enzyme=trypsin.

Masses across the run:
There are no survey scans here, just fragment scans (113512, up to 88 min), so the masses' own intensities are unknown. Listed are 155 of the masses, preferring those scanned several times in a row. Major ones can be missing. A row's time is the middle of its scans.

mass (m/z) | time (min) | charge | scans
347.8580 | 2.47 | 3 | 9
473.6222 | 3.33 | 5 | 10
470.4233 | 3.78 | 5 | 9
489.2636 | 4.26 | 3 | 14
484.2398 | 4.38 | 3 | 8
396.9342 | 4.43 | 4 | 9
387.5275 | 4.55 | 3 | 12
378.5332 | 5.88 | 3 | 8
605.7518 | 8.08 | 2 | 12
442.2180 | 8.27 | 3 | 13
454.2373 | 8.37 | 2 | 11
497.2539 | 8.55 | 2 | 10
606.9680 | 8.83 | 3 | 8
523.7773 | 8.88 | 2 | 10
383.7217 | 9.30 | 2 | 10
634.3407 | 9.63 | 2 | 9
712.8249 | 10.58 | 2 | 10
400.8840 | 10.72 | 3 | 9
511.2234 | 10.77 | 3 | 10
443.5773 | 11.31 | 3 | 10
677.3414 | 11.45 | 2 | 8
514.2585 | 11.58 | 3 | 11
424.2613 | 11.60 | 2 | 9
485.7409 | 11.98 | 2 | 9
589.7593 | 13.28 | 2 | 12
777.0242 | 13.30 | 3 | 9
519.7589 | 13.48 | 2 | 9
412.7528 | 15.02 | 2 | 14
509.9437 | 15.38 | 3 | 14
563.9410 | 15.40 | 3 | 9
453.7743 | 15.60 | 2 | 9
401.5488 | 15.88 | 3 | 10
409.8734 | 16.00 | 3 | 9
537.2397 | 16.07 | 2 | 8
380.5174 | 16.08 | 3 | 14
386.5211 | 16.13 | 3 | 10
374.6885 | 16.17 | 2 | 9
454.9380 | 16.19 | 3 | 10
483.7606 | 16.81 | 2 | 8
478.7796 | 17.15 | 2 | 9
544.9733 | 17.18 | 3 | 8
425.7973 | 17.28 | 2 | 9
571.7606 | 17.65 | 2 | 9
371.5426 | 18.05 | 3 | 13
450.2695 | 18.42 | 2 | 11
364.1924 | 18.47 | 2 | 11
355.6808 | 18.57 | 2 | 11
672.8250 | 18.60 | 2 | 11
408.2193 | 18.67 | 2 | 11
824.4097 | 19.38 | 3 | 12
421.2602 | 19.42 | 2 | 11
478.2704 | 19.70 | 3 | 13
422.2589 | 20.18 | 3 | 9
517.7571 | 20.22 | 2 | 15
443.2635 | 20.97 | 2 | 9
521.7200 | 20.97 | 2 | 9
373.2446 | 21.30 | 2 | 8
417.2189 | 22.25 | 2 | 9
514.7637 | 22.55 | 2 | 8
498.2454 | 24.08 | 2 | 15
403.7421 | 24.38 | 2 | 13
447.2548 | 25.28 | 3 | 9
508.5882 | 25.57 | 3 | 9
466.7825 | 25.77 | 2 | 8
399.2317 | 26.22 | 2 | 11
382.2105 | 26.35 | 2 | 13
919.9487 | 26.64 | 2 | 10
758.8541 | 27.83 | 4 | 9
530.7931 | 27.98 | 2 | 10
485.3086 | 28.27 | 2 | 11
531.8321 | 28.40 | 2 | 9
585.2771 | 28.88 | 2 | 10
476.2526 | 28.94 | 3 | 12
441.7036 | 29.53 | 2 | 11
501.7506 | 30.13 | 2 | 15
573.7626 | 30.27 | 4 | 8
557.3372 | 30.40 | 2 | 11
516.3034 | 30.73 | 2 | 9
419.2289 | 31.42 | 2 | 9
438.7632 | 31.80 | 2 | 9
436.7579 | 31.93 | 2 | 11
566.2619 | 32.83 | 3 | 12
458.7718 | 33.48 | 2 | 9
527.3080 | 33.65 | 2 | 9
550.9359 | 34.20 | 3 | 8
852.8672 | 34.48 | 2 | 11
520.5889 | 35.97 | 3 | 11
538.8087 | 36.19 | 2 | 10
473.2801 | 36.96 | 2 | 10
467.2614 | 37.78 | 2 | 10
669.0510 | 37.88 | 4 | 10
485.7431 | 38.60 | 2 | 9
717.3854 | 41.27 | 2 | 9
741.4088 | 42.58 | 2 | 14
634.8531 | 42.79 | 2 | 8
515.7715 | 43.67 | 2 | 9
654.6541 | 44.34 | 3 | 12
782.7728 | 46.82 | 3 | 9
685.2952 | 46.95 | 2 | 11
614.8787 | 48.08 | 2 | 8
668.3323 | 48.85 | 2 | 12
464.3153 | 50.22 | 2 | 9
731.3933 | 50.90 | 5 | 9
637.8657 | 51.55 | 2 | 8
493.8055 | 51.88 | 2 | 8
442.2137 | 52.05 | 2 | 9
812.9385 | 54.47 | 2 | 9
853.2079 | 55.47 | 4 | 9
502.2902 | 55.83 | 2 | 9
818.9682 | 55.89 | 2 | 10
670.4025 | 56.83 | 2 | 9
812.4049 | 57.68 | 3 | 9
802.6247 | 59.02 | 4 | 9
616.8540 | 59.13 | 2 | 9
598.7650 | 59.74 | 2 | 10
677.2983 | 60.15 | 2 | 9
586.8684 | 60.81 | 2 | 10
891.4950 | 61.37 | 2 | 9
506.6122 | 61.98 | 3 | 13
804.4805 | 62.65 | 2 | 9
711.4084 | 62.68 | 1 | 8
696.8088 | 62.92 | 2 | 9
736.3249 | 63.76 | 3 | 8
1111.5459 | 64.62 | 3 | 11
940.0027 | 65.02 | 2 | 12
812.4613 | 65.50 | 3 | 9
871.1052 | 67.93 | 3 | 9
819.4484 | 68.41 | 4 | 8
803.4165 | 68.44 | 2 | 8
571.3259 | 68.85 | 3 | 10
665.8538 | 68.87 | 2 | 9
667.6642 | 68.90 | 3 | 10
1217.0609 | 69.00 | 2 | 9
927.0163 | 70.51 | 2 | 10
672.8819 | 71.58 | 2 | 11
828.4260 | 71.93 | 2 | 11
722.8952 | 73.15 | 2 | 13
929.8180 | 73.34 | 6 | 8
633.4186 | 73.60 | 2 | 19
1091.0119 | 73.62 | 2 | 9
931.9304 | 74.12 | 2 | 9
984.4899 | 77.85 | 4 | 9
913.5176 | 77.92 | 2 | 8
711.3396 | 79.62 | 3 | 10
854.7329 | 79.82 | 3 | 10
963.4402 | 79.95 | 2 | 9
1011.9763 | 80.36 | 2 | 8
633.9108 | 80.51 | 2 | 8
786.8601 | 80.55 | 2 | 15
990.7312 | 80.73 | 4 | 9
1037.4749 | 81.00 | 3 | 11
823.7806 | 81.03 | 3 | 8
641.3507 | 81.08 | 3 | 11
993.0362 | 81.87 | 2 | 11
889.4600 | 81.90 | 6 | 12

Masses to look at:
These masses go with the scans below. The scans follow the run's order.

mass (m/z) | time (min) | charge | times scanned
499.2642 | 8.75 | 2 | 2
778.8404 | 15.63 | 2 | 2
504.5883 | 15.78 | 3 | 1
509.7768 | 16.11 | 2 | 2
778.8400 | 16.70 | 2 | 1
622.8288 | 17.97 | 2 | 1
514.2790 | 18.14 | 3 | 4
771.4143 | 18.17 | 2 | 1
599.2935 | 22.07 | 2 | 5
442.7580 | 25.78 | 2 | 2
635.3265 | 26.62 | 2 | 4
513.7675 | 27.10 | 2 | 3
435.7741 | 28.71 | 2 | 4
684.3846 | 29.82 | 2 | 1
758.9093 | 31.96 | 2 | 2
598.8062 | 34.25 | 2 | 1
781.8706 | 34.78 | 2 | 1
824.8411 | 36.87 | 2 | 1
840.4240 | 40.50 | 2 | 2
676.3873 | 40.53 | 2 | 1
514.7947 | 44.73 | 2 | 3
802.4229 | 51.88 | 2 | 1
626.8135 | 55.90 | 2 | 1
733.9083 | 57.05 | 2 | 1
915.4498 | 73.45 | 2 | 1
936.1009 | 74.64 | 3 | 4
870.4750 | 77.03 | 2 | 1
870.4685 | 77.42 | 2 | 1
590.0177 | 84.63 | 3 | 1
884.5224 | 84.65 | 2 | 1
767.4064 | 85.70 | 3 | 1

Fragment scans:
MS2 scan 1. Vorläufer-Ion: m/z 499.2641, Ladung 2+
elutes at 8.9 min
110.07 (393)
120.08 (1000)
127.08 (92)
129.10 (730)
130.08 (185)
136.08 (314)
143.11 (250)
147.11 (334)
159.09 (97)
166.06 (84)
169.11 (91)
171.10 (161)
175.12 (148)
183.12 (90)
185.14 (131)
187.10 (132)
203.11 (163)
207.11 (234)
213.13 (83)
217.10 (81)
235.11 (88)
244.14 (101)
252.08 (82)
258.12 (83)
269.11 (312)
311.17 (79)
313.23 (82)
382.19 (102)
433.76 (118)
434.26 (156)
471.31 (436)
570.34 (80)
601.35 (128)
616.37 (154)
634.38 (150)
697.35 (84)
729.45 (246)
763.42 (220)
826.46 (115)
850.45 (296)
Candidate: FSETVTVSK, confident, 99%
Fragment ions: 120.08 = immonium F, 207.11 = a2, 217.10 = b2-H2O, 235.11 = b2, 434.26 = y4, 616.37 = y6-H2O, 634.38 = y6, 763.42 = y7, 850.45 = y8

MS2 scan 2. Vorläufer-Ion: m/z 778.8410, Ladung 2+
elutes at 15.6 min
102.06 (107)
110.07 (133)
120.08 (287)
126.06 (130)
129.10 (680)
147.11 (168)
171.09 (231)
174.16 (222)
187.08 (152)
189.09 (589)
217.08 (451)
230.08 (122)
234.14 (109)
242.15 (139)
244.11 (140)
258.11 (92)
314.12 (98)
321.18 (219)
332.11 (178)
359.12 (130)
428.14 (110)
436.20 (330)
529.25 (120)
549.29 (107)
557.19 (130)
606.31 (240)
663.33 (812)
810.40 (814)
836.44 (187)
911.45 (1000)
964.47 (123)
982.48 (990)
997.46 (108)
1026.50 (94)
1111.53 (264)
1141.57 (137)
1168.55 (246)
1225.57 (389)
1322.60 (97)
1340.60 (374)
Candidate: SEDGGEATFGGIDSSK, confident, 99%
Fragment ions: 102.06 = immonium E, 120.08 = immonium F, 189.09 = a2, 217.08 = b2, 234.14 = y2, 321.18 = y3, 332.11 = b3, 428.14 = b5-H2O, 436.20 = y4, 549.29 = y5, 557.19 = b6-H2O, 606.31 = y6, 663.33 = y7, 810.40 = y8, 911.45 = y9, 964.47 = y10-H2O, 982.48 = y10, 1111.53 = y11, 1168.55 = y12, 1225.57 = y13, 1322.60 = y14-H2O, 1340.60 = y14

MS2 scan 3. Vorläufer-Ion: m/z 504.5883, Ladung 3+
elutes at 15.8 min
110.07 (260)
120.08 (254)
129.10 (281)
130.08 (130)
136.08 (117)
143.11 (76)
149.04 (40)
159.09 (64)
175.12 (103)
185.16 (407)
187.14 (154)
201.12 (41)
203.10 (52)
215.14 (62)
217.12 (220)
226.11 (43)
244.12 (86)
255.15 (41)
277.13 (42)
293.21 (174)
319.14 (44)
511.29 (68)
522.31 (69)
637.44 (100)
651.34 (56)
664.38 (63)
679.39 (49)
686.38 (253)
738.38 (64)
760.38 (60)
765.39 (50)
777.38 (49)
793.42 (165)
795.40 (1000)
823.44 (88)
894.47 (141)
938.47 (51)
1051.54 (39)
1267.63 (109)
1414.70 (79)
Candidate: PFTDLDHPQNSIK, fairly confident, 90%
Fragment ions: 110.07 = immonium H, 120.08 = immonium F, 686.38 = y6, 823.44 = y7, 938.47 = y8, 1267.63 = y11, 1414.70 = y12

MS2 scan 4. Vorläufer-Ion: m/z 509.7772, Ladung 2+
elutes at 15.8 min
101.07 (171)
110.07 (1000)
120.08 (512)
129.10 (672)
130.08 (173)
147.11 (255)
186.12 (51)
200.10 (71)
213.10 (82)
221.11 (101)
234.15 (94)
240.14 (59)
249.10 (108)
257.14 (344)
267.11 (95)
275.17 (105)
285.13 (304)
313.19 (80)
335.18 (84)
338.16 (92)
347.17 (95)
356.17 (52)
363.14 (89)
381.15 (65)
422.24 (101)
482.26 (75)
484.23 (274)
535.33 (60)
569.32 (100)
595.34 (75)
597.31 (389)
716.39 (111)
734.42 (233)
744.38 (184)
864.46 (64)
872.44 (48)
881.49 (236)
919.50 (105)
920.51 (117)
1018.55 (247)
Candidate: HFAQLFQK, confident, 99%
Fragment ions: 110.07 = immonium H, 120.08 = immonium F, 130.08 = y1-NH3, 147.11 = y1, 200.10 = internal AQ, 257.14 = a2, 275.17 = y2, 285.13 = b2, 313.19 = internal AQL, 338.16 = b3-H2O, 347.17 = internal FAQ, 356.17 = b3, 422.24 = y3, 484.23 = b4, 535.33 = y4, 569.32 = a5, 597.31 = b5, 716.39 = a6, 734.42 = y6, 744.38 = b6, 864.46 = y7-NH3, 872.44 = b7, 881.49 = y7, 1018.55 = parent
Likely also present: EHNVKPDILFTSK, 3+, precursor 509.94. Ions: 234.15 = y2, 267.11 = b2, 381.15 = b3, 482.26 = y4, 595.34 = y5, 920.51 = y8

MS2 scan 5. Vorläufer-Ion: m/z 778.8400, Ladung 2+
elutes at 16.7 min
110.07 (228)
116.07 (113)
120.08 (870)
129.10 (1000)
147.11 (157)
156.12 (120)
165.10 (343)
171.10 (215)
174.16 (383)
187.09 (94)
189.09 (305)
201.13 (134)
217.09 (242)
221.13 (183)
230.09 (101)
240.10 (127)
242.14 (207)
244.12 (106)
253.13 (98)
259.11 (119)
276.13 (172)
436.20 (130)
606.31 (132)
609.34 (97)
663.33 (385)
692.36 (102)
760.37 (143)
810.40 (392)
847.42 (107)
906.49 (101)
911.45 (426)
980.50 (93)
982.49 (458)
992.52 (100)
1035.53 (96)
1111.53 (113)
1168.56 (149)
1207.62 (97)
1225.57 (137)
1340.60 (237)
The same precursor as scan 2. Recurring here: scan 2's y7, y8, y9, y10, y11, y12, y13 and y14.
Candidate: SEDGGEATFGGIDSSK, confident, 99%
Fragment ions: 120.08 = immonium F, 189.09 = a2, 436.20 = y4, 606.31 = y6, 663.33 = y7, 810.40 = y8, 911.45 = y9, 982.49 = y10, 1111.53 = y11, 1168.56 = y12, 1225.57 = y13, 1340.60 = y14

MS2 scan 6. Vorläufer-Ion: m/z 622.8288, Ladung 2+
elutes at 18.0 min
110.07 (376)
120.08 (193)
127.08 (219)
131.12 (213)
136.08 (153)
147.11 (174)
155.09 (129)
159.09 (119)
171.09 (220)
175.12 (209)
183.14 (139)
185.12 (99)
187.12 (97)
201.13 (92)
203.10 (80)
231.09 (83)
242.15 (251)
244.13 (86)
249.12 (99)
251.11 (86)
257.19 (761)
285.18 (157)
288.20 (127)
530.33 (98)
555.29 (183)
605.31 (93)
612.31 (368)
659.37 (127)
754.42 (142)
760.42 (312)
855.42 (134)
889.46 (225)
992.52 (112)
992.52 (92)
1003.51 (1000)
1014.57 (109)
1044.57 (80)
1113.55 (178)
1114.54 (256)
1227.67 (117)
Candidate: IQNETELELR, confident, 99%
Fragment ions: 175.12 = y1, 288.20 = y2, 530.33 = y4, 659.37 = y5, 760.42 = y6, 889.46 = y7, 1003.51 = y8, 1113.55 = y9-H2O, 1114.54 = y9-NH3

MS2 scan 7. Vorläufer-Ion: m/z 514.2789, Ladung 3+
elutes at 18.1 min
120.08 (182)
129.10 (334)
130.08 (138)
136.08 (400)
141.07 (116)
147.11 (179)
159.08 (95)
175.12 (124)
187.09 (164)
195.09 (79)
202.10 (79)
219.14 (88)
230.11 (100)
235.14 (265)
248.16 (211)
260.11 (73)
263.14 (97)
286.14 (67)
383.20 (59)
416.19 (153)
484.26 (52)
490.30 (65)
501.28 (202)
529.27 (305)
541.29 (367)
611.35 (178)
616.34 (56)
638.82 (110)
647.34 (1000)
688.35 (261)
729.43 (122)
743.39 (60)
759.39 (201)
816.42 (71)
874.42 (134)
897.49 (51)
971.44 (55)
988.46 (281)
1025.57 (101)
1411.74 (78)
Candidate: RDGSLPWIRPDTK, fairly confident, 90% / RDGSLPWLRPDTK, doubtful, 5%
The sequence fits with Ile and with Leu.
Fragment ions (first sequence): 129.10 = y1-H2O, 147.11 = y1, 248.16 = y2, 416.19 = b4, 501.28 = a5, 529.27 = b5, 616.34 = y5, 638.82 = b11-NH3(2+), 647.34 = b11(2+), 729.43 = y6, 897.49 = y7-H2O

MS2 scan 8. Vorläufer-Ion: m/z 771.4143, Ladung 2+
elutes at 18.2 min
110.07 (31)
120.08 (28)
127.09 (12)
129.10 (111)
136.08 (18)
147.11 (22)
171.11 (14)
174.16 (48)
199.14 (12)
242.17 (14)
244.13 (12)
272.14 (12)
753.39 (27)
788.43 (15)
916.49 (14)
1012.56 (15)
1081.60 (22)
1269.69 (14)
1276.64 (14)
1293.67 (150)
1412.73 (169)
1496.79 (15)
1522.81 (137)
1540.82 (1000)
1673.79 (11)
Candidate: RDGSLPWIRPDTK isolated at M+1, leaning, 80% / RDGSLPWLRPDTK isolated at M+1, doubtful, 10%
The sequence fits with Ile and with Leu.
Fragment ions (first sequence): 129.10 = y1-H2O, 272.14 = b2, 1012.56 = y8, 1081.60 = b9, 1269.69 = y11, 1276.64 = b11-NH3, 1293.67 = b11, 1540.82 = parent

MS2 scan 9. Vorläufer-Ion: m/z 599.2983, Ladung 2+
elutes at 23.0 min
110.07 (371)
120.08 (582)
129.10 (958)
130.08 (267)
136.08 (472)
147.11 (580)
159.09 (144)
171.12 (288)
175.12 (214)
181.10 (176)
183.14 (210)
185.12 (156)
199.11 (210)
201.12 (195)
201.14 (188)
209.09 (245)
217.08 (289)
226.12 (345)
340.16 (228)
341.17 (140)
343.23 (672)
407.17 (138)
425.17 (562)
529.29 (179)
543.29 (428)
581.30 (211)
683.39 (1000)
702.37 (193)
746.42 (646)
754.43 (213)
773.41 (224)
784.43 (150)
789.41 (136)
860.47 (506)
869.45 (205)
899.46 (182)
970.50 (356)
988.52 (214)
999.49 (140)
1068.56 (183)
Candidate: EPTDAPGWPVK isolated at M+1, fairly confident, 90%
Fragment ions: 147.11 = y1, 209.09 = b2-H2O, 226.12 = internal APG, 343.23 = y3, 683.39 = y6, 754.43 = y7, 869.45 = y8, 970.50 = y9

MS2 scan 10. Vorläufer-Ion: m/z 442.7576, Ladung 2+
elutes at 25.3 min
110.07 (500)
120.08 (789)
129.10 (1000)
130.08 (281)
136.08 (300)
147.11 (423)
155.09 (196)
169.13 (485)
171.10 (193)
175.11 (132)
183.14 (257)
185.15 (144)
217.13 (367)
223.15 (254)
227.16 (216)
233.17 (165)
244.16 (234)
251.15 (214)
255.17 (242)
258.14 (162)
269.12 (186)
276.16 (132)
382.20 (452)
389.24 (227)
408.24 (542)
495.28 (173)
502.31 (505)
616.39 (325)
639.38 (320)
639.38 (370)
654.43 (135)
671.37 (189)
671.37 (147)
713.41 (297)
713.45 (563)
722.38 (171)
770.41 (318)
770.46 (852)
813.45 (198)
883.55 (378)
Candidate: (ac)-EPLKVEK, fairly confident, 85%
Fragment ions: 129.10 = y1-H2O, 130.08 = y1-NH3, 147.11 = y1, 258.14 = y2-H2O, 276.16 = y2, 382.20 = b3, 616.39 = y5, 713.45 = y6

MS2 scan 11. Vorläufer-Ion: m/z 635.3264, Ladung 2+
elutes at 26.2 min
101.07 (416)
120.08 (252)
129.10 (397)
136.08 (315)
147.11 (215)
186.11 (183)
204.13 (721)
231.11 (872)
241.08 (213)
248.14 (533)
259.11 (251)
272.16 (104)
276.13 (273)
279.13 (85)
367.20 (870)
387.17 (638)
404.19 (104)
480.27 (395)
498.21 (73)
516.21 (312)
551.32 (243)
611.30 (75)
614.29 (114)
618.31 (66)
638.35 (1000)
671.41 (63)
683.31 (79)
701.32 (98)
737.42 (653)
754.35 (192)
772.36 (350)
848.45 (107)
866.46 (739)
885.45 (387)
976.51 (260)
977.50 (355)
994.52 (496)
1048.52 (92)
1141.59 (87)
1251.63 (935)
Candidate: QFQEVSALYGK, confident, 99%
Fragment ions: 120.08 = immonium F, 136.08 = immonium Y, 147.11 = y1, 204.13 = y2, 248.14 = a2, 259.11 = b2-NH3, 272.16 = internal SAL, 276.13 = b2, 367.20 = y3, 387.17 = b3-NH3, 404.19 = b3, 516.21 = b4-NH3, 551.32 = y5, 614.29 = b5-H2O, 638.35 = y6, 701.32 = b6-H2O, 737.42 = y7, 772.36 = b7-H2O, 848.45 = y8-H2O, 866.46 = y8, 885.45 = b8-H2O, 976.51 = y9-H2O, 977.50 = y9-NH3, 994.52 = y9, 1141.59 = y10

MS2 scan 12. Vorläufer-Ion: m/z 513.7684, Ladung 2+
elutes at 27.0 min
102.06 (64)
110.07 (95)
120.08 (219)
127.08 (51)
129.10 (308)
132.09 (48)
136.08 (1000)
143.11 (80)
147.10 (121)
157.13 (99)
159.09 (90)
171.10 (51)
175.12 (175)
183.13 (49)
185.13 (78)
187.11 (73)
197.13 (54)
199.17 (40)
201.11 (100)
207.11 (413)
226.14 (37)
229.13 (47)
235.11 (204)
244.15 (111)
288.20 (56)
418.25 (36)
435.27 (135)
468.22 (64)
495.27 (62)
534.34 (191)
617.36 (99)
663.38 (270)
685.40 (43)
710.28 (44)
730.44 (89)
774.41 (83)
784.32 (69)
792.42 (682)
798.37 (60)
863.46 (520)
Candidate: YAEEVFLR, confident, 99%
Fragment ions: 102.06 = immonium E, 120.08 = immonium F, 136.08 = immonium Y, 175.12 = y1, 207.11 = a2, 235.11 = b2, 288.20 = y2, 418.25 = y3-NH3, 435.27 = y3, 534.34 = y4, 663.38 = y5, 774.41 = y6-H2O, 792.42 = y6, 863.46 = y7

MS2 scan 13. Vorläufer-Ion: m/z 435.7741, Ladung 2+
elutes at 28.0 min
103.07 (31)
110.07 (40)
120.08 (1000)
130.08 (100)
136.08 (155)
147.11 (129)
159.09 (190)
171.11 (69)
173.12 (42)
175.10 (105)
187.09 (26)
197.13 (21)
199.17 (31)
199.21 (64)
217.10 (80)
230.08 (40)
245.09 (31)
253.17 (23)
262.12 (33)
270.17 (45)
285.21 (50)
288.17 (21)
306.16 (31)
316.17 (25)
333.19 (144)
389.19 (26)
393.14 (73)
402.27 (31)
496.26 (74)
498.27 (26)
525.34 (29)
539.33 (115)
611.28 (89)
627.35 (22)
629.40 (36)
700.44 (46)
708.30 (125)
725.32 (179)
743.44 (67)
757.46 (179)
Candidate: LGANLAAIK, fairly confident, 85%
Fragment ions: 147.11 = y1, 171.11 = b2, 402.27 = y4, 629.40 = y6, 700.44 = y7, 757.46 = y8

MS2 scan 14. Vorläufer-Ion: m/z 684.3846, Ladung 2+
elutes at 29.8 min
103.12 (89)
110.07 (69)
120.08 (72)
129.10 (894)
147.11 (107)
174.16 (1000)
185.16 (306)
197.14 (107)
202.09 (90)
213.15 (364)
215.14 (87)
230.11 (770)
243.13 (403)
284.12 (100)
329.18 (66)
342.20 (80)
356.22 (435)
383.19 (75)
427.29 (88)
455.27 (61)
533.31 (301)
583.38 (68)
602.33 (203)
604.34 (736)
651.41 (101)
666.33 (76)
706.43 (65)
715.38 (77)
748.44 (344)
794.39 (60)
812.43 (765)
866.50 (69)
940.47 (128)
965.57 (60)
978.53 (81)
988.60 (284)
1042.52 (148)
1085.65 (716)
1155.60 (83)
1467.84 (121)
Candidate: VLLTEPPM(ox)NPIK, fairly confident, 90%
Fragment ions: 129.10 = y1-H2O, 147.11 = y1, 427.29 = b4, 715.38 = y6, 748.44 = y7-CH4SO, 812.43 = y7, 978.53 = y9-CH4SO, 1042.52 = y9, 1155.60 = y10

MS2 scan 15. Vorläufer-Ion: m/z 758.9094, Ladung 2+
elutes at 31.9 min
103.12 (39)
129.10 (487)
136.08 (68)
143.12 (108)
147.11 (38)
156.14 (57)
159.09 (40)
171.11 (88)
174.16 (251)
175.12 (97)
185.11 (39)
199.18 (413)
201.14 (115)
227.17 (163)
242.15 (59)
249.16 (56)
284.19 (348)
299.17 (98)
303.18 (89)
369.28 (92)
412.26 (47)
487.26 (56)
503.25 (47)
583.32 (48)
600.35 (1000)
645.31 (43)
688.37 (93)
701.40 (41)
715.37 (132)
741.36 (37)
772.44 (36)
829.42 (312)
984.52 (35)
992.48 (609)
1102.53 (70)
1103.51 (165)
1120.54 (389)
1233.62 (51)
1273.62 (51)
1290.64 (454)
Candidate: LIGLQYNDPTVQR, confident, 99%
Fragment ions: 136.08 = immonium Y, 143.12 = internal IG-CO, 171.11 = internal IG, 199.18 = a2, 227.17 = b2, 284.19 = b3, 299.17 = internal GLQ, 303.18 = y2, 412.26 = internal IGLQ, 583.32 = y5-NH3, 600.35 = y5, 715.37 = y6, 829.42 = y7, 992.48 = y8, 1102.53 = y9-H2O, 1103.51 = y9-NH3, 1120.54 = y9, 1233.62 = y10, 1273.62 = y11-NH3, 1290.64 = y11

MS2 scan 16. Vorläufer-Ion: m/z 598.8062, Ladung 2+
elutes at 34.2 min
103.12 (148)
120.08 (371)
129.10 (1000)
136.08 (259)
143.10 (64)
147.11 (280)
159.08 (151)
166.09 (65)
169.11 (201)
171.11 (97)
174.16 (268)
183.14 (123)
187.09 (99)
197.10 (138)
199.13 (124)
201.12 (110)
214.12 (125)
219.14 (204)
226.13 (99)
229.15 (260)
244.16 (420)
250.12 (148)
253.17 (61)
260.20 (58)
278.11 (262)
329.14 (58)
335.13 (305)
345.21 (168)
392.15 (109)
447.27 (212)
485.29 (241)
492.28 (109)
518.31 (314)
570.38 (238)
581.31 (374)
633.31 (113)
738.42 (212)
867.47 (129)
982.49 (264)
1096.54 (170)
Candidate: VNDEFVFTPK isolated at M+1, confident, 99%
Fragment ions: 120.08 = immonium F, 214.12 = b2, 244.16 = y2, 329.14 = b3, 345.21 = y3, 392.15 = internal DEF, 492.28 = y4, 738.42 = y6, 867.47 = y7, 982.49 = y8, 1096.54 = y9

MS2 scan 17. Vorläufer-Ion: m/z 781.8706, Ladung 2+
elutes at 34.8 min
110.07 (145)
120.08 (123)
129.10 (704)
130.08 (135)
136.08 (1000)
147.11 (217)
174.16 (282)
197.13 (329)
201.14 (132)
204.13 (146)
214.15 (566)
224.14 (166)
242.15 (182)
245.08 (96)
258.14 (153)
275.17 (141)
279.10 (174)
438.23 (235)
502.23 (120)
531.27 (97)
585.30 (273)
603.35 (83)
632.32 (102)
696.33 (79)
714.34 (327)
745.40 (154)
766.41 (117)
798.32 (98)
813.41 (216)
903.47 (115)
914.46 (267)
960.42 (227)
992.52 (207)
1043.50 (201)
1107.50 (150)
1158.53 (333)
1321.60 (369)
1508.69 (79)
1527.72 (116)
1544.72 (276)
Candidate: QLYDETVEFYQK, confident, 99%
Fragment ions: 120.08 = immonium F, 136.08 = immonium Y, 214.15 = a2, 224.14 = b2-H2O, 258.14 = y2-NH3, 275.17 = y2, 279.10 = internal YD, 438.23 = y3, 502.23 = b4-H2O, 585.30 = y4, 696.33 = y5-H2O, 714.34 = y5, 813.41 = y6, 914.46 = y7, 960.42 = b8-H2O, 1043.50 = y8, 1107.50 = b9-H2O, 1158.53 = y9, 1321.60 = y10

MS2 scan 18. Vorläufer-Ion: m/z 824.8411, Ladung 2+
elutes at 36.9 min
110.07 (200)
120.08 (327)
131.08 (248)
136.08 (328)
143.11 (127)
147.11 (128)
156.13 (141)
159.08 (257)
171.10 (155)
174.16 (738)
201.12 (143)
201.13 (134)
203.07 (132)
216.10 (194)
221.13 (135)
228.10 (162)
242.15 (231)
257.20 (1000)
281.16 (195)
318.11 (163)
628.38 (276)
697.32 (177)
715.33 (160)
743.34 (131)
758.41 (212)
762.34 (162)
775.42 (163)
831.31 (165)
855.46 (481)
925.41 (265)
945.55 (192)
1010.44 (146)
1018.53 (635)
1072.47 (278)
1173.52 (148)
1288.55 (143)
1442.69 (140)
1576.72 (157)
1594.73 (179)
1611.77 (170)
Candidate: GTSDDTFYDHYSQL, fairly confident, 90%
Fragment ions: 110.07 = immonium H, 120.08 = immonium F, 131.08 = a2, 136.08 = immonium Y, 159.08 = b2, 228.10 = b3-H2O, 242.15 = y2-H2O, 762.34 = y6, 925.41 = y7, 1072.47 = y8, 1173.52 = y9, 1288.55 = y10

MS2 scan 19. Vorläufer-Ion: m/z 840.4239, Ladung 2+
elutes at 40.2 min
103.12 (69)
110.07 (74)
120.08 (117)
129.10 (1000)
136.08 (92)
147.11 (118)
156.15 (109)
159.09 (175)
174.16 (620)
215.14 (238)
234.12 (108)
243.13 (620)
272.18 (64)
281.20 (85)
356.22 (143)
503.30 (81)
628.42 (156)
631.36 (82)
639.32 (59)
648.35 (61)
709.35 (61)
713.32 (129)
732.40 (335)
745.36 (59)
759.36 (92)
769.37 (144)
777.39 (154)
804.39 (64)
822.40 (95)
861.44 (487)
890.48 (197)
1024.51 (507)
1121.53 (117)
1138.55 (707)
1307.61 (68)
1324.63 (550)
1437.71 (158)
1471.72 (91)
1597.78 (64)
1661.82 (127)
Candidate: IEIWNYETQTQVR, confident, 99%
Fragment ions: 136.08 = immonium Y, 159.09 = immonium W, 215.14 = a2, 243.13 = b2, 356.22 = b3, 503.30 = y4, 631.36 = y5, 639.32 = b5-NH3, 732.40 = y6, 861.44 = y7, 1024.51 = y8, 1121.53 = y9-NH3, 1138.55 = y9, 1307.61 = y10-NH3, 1324.63 = y10, 1437.71 = y11

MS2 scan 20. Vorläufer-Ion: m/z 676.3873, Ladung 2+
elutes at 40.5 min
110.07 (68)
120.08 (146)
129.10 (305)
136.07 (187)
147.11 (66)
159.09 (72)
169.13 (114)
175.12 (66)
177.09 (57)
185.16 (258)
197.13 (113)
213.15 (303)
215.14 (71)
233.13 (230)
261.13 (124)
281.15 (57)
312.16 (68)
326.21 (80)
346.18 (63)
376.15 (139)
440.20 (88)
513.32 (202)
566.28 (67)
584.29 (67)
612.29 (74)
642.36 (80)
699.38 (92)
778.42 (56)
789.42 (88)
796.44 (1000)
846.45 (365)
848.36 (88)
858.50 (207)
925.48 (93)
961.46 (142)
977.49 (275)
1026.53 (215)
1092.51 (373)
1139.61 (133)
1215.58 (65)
Compared with scan 14, this peptide measures about 15.99 Da lighter. Recurring here: scan 14's y1. Shifted by that mass: scan 14's y6 to 699.38, y7 to 796.44, y9 to 1026.53, y10 to 1139.61.
Candidate: VLLTEPPMNPIK, confident, 99%
Fragment ions: 147.11 = y1, 440.20 = internal PPMN, 699.38 = y6, 796.44 = y7, 925.48 = y8, 1026.53 = y9, 1139.61 = y10

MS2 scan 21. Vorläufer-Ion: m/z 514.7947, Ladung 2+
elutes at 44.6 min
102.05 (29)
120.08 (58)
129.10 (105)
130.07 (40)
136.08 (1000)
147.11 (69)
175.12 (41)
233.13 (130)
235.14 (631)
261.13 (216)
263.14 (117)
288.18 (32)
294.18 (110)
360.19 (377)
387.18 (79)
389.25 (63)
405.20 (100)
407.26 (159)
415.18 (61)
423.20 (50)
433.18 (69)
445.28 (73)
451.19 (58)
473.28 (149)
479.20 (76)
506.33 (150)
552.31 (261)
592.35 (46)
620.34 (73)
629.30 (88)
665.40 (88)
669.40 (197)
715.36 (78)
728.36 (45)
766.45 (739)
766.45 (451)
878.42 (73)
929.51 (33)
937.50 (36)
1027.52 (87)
Candidate: VYPYVIFK, tentative, 50% / VYPYVLFK, tentative, 50%
The sequence fits with Ile and with Leu.
Fragment ions (first sequence): 120.08 = immonium F, 129.10 = y1-H2O, 136.08 = immonium Y, 147.11 = y1, 235.14 = a2, 263.14 = b2, 294.18 = y2, 360.19 = b3, 389.25 = y3-H2O, 407.26 = y3, 473.28 = internal PYVI, 506.33 = y4, 620.34 = internal PYVIF, 669.40 = y5, 766.45 = y6, 929.51 = y7

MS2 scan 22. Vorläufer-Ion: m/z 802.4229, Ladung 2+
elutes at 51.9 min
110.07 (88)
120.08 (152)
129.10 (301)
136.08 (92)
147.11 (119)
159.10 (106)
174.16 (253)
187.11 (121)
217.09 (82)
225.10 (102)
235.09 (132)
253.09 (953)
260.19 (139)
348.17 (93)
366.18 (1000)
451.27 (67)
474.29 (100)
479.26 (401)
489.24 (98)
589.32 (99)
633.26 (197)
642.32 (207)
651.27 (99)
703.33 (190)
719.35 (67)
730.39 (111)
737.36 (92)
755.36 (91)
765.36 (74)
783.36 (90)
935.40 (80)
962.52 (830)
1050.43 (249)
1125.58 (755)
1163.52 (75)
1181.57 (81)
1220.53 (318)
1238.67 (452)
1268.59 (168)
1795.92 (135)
Candidate: DHLIYPYLDVDLK, confident, 99%
Fragment ions: 110.07 = immonium H, 129.10 = y1-H2O, 136.08 = immonium Y, 147.11 = y1, 225.10 = a2, 253.09 = b2, 348.17 = b3-H2O, 366.18 = b3, 451.27 = a4, 474.29 = y4, 479.26 = b4, 489.24 = internal PYLD, 589.32 = y5, 642.32 = b5, 703.33 = internal PYLDVD, 962.52 = y8, 1125.58 = y9, 1238.67 = y10

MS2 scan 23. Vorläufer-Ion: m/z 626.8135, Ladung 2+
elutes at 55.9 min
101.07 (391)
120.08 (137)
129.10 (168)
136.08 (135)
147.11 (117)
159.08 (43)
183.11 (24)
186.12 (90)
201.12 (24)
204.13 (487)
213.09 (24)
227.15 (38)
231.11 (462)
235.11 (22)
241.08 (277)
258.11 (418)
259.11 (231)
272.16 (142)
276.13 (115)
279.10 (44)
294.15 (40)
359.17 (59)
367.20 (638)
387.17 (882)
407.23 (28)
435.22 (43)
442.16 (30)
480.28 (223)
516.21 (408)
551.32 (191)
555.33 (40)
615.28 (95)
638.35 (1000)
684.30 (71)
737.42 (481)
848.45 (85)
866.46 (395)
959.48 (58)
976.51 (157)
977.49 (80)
Relative to scan 11, this peptide measures about 17.03 Da lighter. Recurring here: scan 11's y1, y2, y3, y5, y6, y7 and y8. Shifted by that mass: that scan's b2 to 259.11, b3 to 387.17.
Candidate: (pyro)-QFQEVSALYGK, confident, 99%
Fragment ions: 101.07 = immonium Q, 120.08 = immonium F, 136.08 = immonium Y, 147.11 = y1, 204.13 = y2, 231.11 = a2, 258.11 = internal QE, 259.11 = b2, 272.16 = internal SAL, 276.13 = internal FQ, 359.17 = a3, 367.20 = y3, 387.17 = b3, 435.22 = internal SALY, 480.28 = y4, 516.21 = b4, 551.32 = y5, 615.28 = b5, 638.35 = y6, 684.30 = b6-H2O, 737.42 = y7, 848.45 = y8-H2O, 866.46 = y8, 976.51 = y9-H2O, 977.49 = y9-NH3

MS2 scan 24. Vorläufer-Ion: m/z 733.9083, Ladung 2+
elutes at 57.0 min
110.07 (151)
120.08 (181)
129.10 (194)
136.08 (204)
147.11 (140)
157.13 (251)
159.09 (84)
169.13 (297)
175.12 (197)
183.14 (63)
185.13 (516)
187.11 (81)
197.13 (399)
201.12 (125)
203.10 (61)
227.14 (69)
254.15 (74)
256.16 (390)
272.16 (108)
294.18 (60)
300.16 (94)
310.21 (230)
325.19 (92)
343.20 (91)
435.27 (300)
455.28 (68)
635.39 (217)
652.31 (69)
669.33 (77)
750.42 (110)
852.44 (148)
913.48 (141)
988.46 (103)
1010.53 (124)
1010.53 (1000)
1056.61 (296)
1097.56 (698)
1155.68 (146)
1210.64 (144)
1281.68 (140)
Candidate: LAALSPYDYLIAR isolated at M+1, confident, 99%
Fragment ions: 136.08 = immonium Y, 175.12 = y1, 185.13 = b2, 254.15 = internal ALS-H2O, 256.16 = b3, 272.16 = internal ALS, 343.20 = internal AALS, 635.39 = y5, 750.42 = y6, 913.48 = y7, 1010.53 = y8, 1097.56 = y9, 1210.64 = y10, 1281.68 = y11

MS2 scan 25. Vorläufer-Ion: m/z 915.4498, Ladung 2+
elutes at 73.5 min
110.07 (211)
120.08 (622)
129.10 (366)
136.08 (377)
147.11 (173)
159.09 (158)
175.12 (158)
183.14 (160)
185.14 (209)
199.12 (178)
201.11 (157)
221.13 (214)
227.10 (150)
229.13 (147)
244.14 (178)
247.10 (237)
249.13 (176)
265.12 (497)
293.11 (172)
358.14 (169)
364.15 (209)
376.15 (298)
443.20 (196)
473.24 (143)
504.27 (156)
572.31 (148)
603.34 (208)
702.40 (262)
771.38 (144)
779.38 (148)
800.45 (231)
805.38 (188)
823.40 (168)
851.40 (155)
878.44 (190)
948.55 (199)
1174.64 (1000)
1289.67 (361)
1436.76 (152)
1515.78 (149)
Candidate: EYTFDPEFVVVELDK, confident, 99%
Fragment ions: 120.08 = immonium F, 136.08 = immonium Y, 147.11 = y1, 227.10 = internal PE, 265.12 = a2, 293.11 = b2, 364.15 = internal TFD, 376.15 = b3-H2O, 473.24 = internal PEFV, 504.27 = y4, 572.31 = internal PEFVV, 603.34 = y5, 702.40 = y6, 948.55 = y8, 1174.64 = y10, 1289.67 = y11, 1436.76 = y12

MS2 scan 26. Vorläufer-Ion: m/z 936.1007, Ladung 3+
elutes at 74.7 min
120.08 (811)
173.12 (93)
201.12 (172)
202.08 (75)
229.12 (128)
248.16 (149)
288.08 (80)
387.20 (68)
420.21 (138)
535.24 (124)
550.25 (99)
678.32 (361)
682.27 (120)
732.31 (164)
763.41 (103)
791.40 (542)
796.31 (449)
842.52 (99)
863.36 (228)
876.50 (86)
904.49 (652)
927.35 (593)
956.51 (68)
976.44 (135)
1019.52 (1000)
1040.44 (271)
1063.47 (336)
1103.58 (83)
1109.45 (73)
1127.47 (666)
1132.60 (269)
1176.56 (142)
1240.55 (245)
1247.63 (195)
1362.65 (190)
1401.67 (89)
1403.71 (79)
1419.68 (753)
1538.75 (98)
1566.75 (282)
Candidate: RTEYQLLDIDDGFLSLMNM(ox)DGDTK, confident, 99%
Fragment ions: 120.08 = immonium F, 229.12 = internal LD, 248.16 = y2, 288.08 = internal DDG, 387.20 = b3, 420.21 = y4, 535.24 = y5, 678.32 = b5, 682.27 = y6, 732.31 = y7-CH4SO, 763.41 = a6, 791.40 = b6, 796.31 = y7, 863.36 = y8-CH4SO, 876.50 = a7, 904.49 = b7, 927.35 = y8, 976.44 = y9-CH4SO, 1019.52 = b8, 1040.44 = y9, 1063.47 = y10-CH4SO, 1109.45 = y10-H2O, 1127.47 = y10, 1132.60 = b9, 1176.56 = y11-CH4SO, 1240.55 = y11, 1247.63 = b10, 1362.65 = b11, 1401.67 = b12-H2O, 1419.68 = b12, 1538.75 = a13, 1566.75 = b13

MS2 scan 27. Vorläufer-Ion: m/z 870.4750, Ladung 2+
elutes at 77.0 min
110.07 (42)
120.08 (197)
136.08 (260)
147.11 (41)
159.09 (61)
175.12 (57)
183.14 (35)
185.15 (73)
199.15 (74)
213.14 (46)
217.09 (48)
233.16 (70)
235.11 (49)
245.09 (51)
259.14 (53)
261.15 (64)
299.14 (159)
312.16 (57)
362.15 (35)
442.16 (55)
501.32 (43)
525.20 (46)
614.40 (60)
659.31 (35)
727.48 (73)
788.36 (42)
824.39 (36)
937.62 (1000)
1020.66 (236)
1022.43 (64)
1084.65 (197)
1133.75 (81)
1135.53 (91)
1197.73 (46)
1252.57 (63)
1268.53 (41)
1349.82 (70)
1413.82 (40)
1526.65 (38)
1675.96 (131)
Candidate: YYDTLM(ox)PLLINVLR, confident, 99%
Fragment ions: 136.08 = immonium Y, 175.12 = y1, 299.14 = a2, 442.16 = b3, 501.32 = y4, 525.20 = b4-H2O, 614.40 = y5, 727.48 = y6, 937.62 = y8, 1020.66 = y9-CH4SO, 1084.65 = y9, 1197.73 = y10, 1349.82 = y12-CH4SO, 1413.82 = y12

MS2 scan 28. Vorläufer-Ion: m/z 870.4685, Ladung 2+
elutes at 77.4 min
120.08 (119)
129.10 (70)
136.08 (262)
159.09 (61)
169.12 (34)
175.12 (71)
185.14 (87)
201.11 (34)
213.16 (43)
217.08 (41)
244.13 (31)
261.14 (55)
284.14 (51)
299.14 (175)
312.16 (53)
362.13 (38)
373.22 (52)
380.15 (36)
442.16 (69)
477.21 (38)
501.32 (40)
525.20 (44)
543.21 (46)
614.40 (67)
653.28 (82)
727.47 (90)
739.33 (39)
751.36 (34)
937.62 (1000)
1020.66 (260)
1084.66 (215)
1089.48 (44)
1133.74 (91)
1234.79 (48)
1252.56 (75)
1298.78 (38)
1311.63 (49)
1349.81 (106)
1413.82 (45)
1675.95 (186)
Same precursor as scan 27 and at about the same time. Recurring here: scan 27's b3, y1, y4, y5, y6, y8, y9 and y12.
Candidate: YYDTLM(ox)PLLINVLR, fairly confident, 90%
Fragment ions: 136.08 = immonium Y, 175.12 = y1, 213.16 = internal VL, 217.08 = internal DT, 299.14 = a2, 362.13 = internal YDT-H2O, 380.15 = internal YDT, 442.16 = b3, 501.32 = y4, 525.20 = b4-H2O, 543.21 = b4, 614.40 = y5, 727.47 = y6, 739.33 = b6-CH4SO, 937.62 = y8, 1020.66 = y9-CH4SO, 1084.66 = y9, 1133.74 = y10-CH4SO, 1234.79 = y11-CH4SO, 1298.78 = y11, 1349.81 = y12-CH4SO, 1413.82 = y12

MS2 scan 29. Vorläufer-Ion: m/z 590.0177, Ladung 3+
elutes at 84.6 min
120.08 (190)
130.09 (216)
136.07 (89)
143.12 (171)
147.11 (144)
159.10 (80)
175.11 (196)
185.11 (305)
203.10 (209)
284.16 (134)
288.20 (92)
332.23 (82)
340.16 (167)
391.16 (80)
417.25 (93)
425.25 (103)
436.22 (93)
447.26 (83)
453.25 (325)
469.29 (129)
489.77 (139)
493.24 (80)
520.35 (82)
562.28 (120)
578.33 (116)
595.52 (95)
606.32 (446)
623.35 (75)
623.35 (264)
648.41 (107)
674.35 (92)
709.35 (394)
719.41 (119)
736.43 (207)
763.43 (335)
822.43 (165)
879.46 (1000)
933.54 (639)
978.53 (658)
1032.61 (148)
Candidate: PAGNIIGLVGIDQFLLK, confident, 99%
Fragment ions: 120.08 = immonium F, 130.09 = y1-NH3, 340.16 = b4, 391.16 = internal DQF, 436.22 = b5-NH3, 453.25 = b5, 520.35 = y4, 606.32 = b7-NH3, 623.35 = b7, 648.41 = y5, 719.41 = b8-NH3, 736.43 = b8, 763.43 = y6, 933.54 = y8, 1032.61 = y9

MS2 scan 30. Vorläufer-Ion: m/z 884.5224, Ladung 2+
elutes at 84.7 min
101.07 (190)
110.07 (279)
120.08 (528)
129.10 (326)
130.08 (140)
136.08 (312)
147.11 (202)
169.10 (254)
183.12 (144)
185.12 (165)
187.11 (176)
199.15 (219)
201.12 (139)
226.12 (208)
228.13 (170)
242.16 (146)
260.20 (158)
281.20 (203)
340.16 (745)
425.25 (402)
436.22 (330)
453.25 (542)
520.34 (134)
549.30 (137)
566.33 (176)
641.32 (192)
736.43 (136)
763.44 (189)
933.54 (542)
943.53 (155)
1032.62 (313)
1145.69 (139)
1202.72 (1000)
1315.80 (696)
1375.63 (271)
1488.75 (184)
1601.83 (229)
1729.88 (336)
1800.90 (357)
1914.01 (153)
Same neutral mass as scan 29, at another charge and at about the same time. The peaks in common include that scan's b4, b5, b8, y4, y6, y8 and y9.
Candidate: PAGNIIGLVGIDQFLLK, confident, 99%
Fragment ions: 101.07 = immonium Q, 120.08 = immonium F, 130.08 = y1-NH3, 147.11 = y1, 226.12 = b3, 260.20 = y2, 340.16 = b4, 425.25 = a5, 436.22 = b5-NH3, 453.25 = b5, 520.34 = y4, 549.30 = b6-NH3, 566.33 = b6, 736.43 = b8, 763.44 = y6, 933.54 = y8, 1032.62 = y9, 1145.69 = y10, 1202.72 = y11, 1315.80 = y12

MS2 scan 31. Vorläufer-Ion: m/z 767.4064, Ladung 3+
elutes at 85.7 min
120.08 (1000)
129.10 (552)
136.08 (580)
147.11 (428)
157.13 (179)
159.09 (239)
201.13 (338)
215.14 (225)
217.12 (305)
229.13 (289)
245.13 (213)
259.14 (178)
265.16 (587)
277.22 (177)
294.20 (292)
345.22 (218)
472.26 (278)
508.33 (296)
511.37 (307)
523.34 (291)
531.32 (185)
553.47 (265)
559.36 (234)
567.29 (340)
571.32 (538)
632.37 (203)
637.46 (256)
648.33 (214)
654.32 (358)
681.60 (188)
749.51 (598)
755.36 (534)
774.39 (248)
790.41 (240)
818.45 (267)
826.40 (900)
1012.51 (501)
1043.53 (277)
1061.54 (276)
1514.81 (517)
Candidate: FPPSLTMLSSILSVATSGFTSR isolated at M+1, fairly confident, 90%
Fragment ions: 120.08 = immonium F, 245.13 = b2, 567.29 = y5, 654.32 = y6, 755.36 = y7, 774.39 = b7, 826.40 = y8, 1012.51 = y10, 1043.53 = b10-H2O, 1061.54 = b10

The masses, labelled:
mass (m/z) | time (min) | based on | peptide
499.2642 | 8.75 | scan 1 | FSETVTVSK
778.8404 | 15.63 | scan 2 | SEDGGEATFGGIDSSK
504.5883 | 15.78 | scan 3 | PFTDLDHPQNSIK
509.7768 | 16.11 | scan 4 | HFAQLFQK
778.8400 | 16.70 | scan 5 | SEDGGEATFGGIDSSK
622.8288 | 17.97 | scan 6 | IQNETELELR
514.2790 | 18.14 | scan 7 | RDGSLPWIRPDTK
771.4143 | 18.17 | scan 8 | RDGSLPWIRPDTK isolated at M+1 (I or L uncertain)
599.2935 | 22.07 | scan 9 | EPTDAPGWPVK isolated at M+1
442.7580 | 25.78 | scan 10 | (ac)-EPLKVEK
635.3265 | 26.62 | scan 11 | QFQEVSALYGK
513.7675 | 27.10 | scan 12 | YAEEVFLR
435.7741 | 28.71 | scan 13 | LGANLAAIK
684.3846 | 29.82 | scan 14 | VLLTEPPM(ox)NPIK
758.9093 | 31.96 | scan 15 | LIGLQYNDPTVQR
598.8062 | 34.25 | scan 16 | VNDEFVFTPK isolated at M+1
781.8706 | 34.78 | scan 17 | QLYDETVEFYQK
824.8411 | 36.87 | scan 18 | GTSDDTFYDHYSQL
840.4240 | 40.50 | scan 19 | IEIWNYETQTQVR
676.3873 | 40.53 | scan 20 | VLLTEPPMNPIK
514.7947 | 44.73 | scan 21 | VYPYVIFK (I or L uncertain)
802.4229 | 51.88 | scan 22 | DHLIYPYLDVDLK
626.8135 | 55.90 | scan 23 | (pyro)-QFQEVSALYGK
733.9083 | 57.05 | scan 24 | LAALSPYDYLIAR isolated at M+1
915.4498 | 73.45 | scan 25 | EYTFDPEFVVVELDK
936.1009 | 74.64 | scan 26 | RTEYQLLDIDDGFLSLMNM(ox)DGDTK
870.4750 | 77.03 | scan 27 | YYDTLM(ox)PLLINVLR
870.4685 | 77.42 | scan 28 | YYDTLM(ox)PLLINVLR
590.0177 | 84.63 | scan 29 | PAGNIIGLVGIDQFLLK
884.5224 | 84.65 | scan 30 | PAGNIIGLVGIDQFLLK
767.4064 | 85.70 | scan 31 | FPPSLTMLSSILSVATSGFTSR isolated at M+1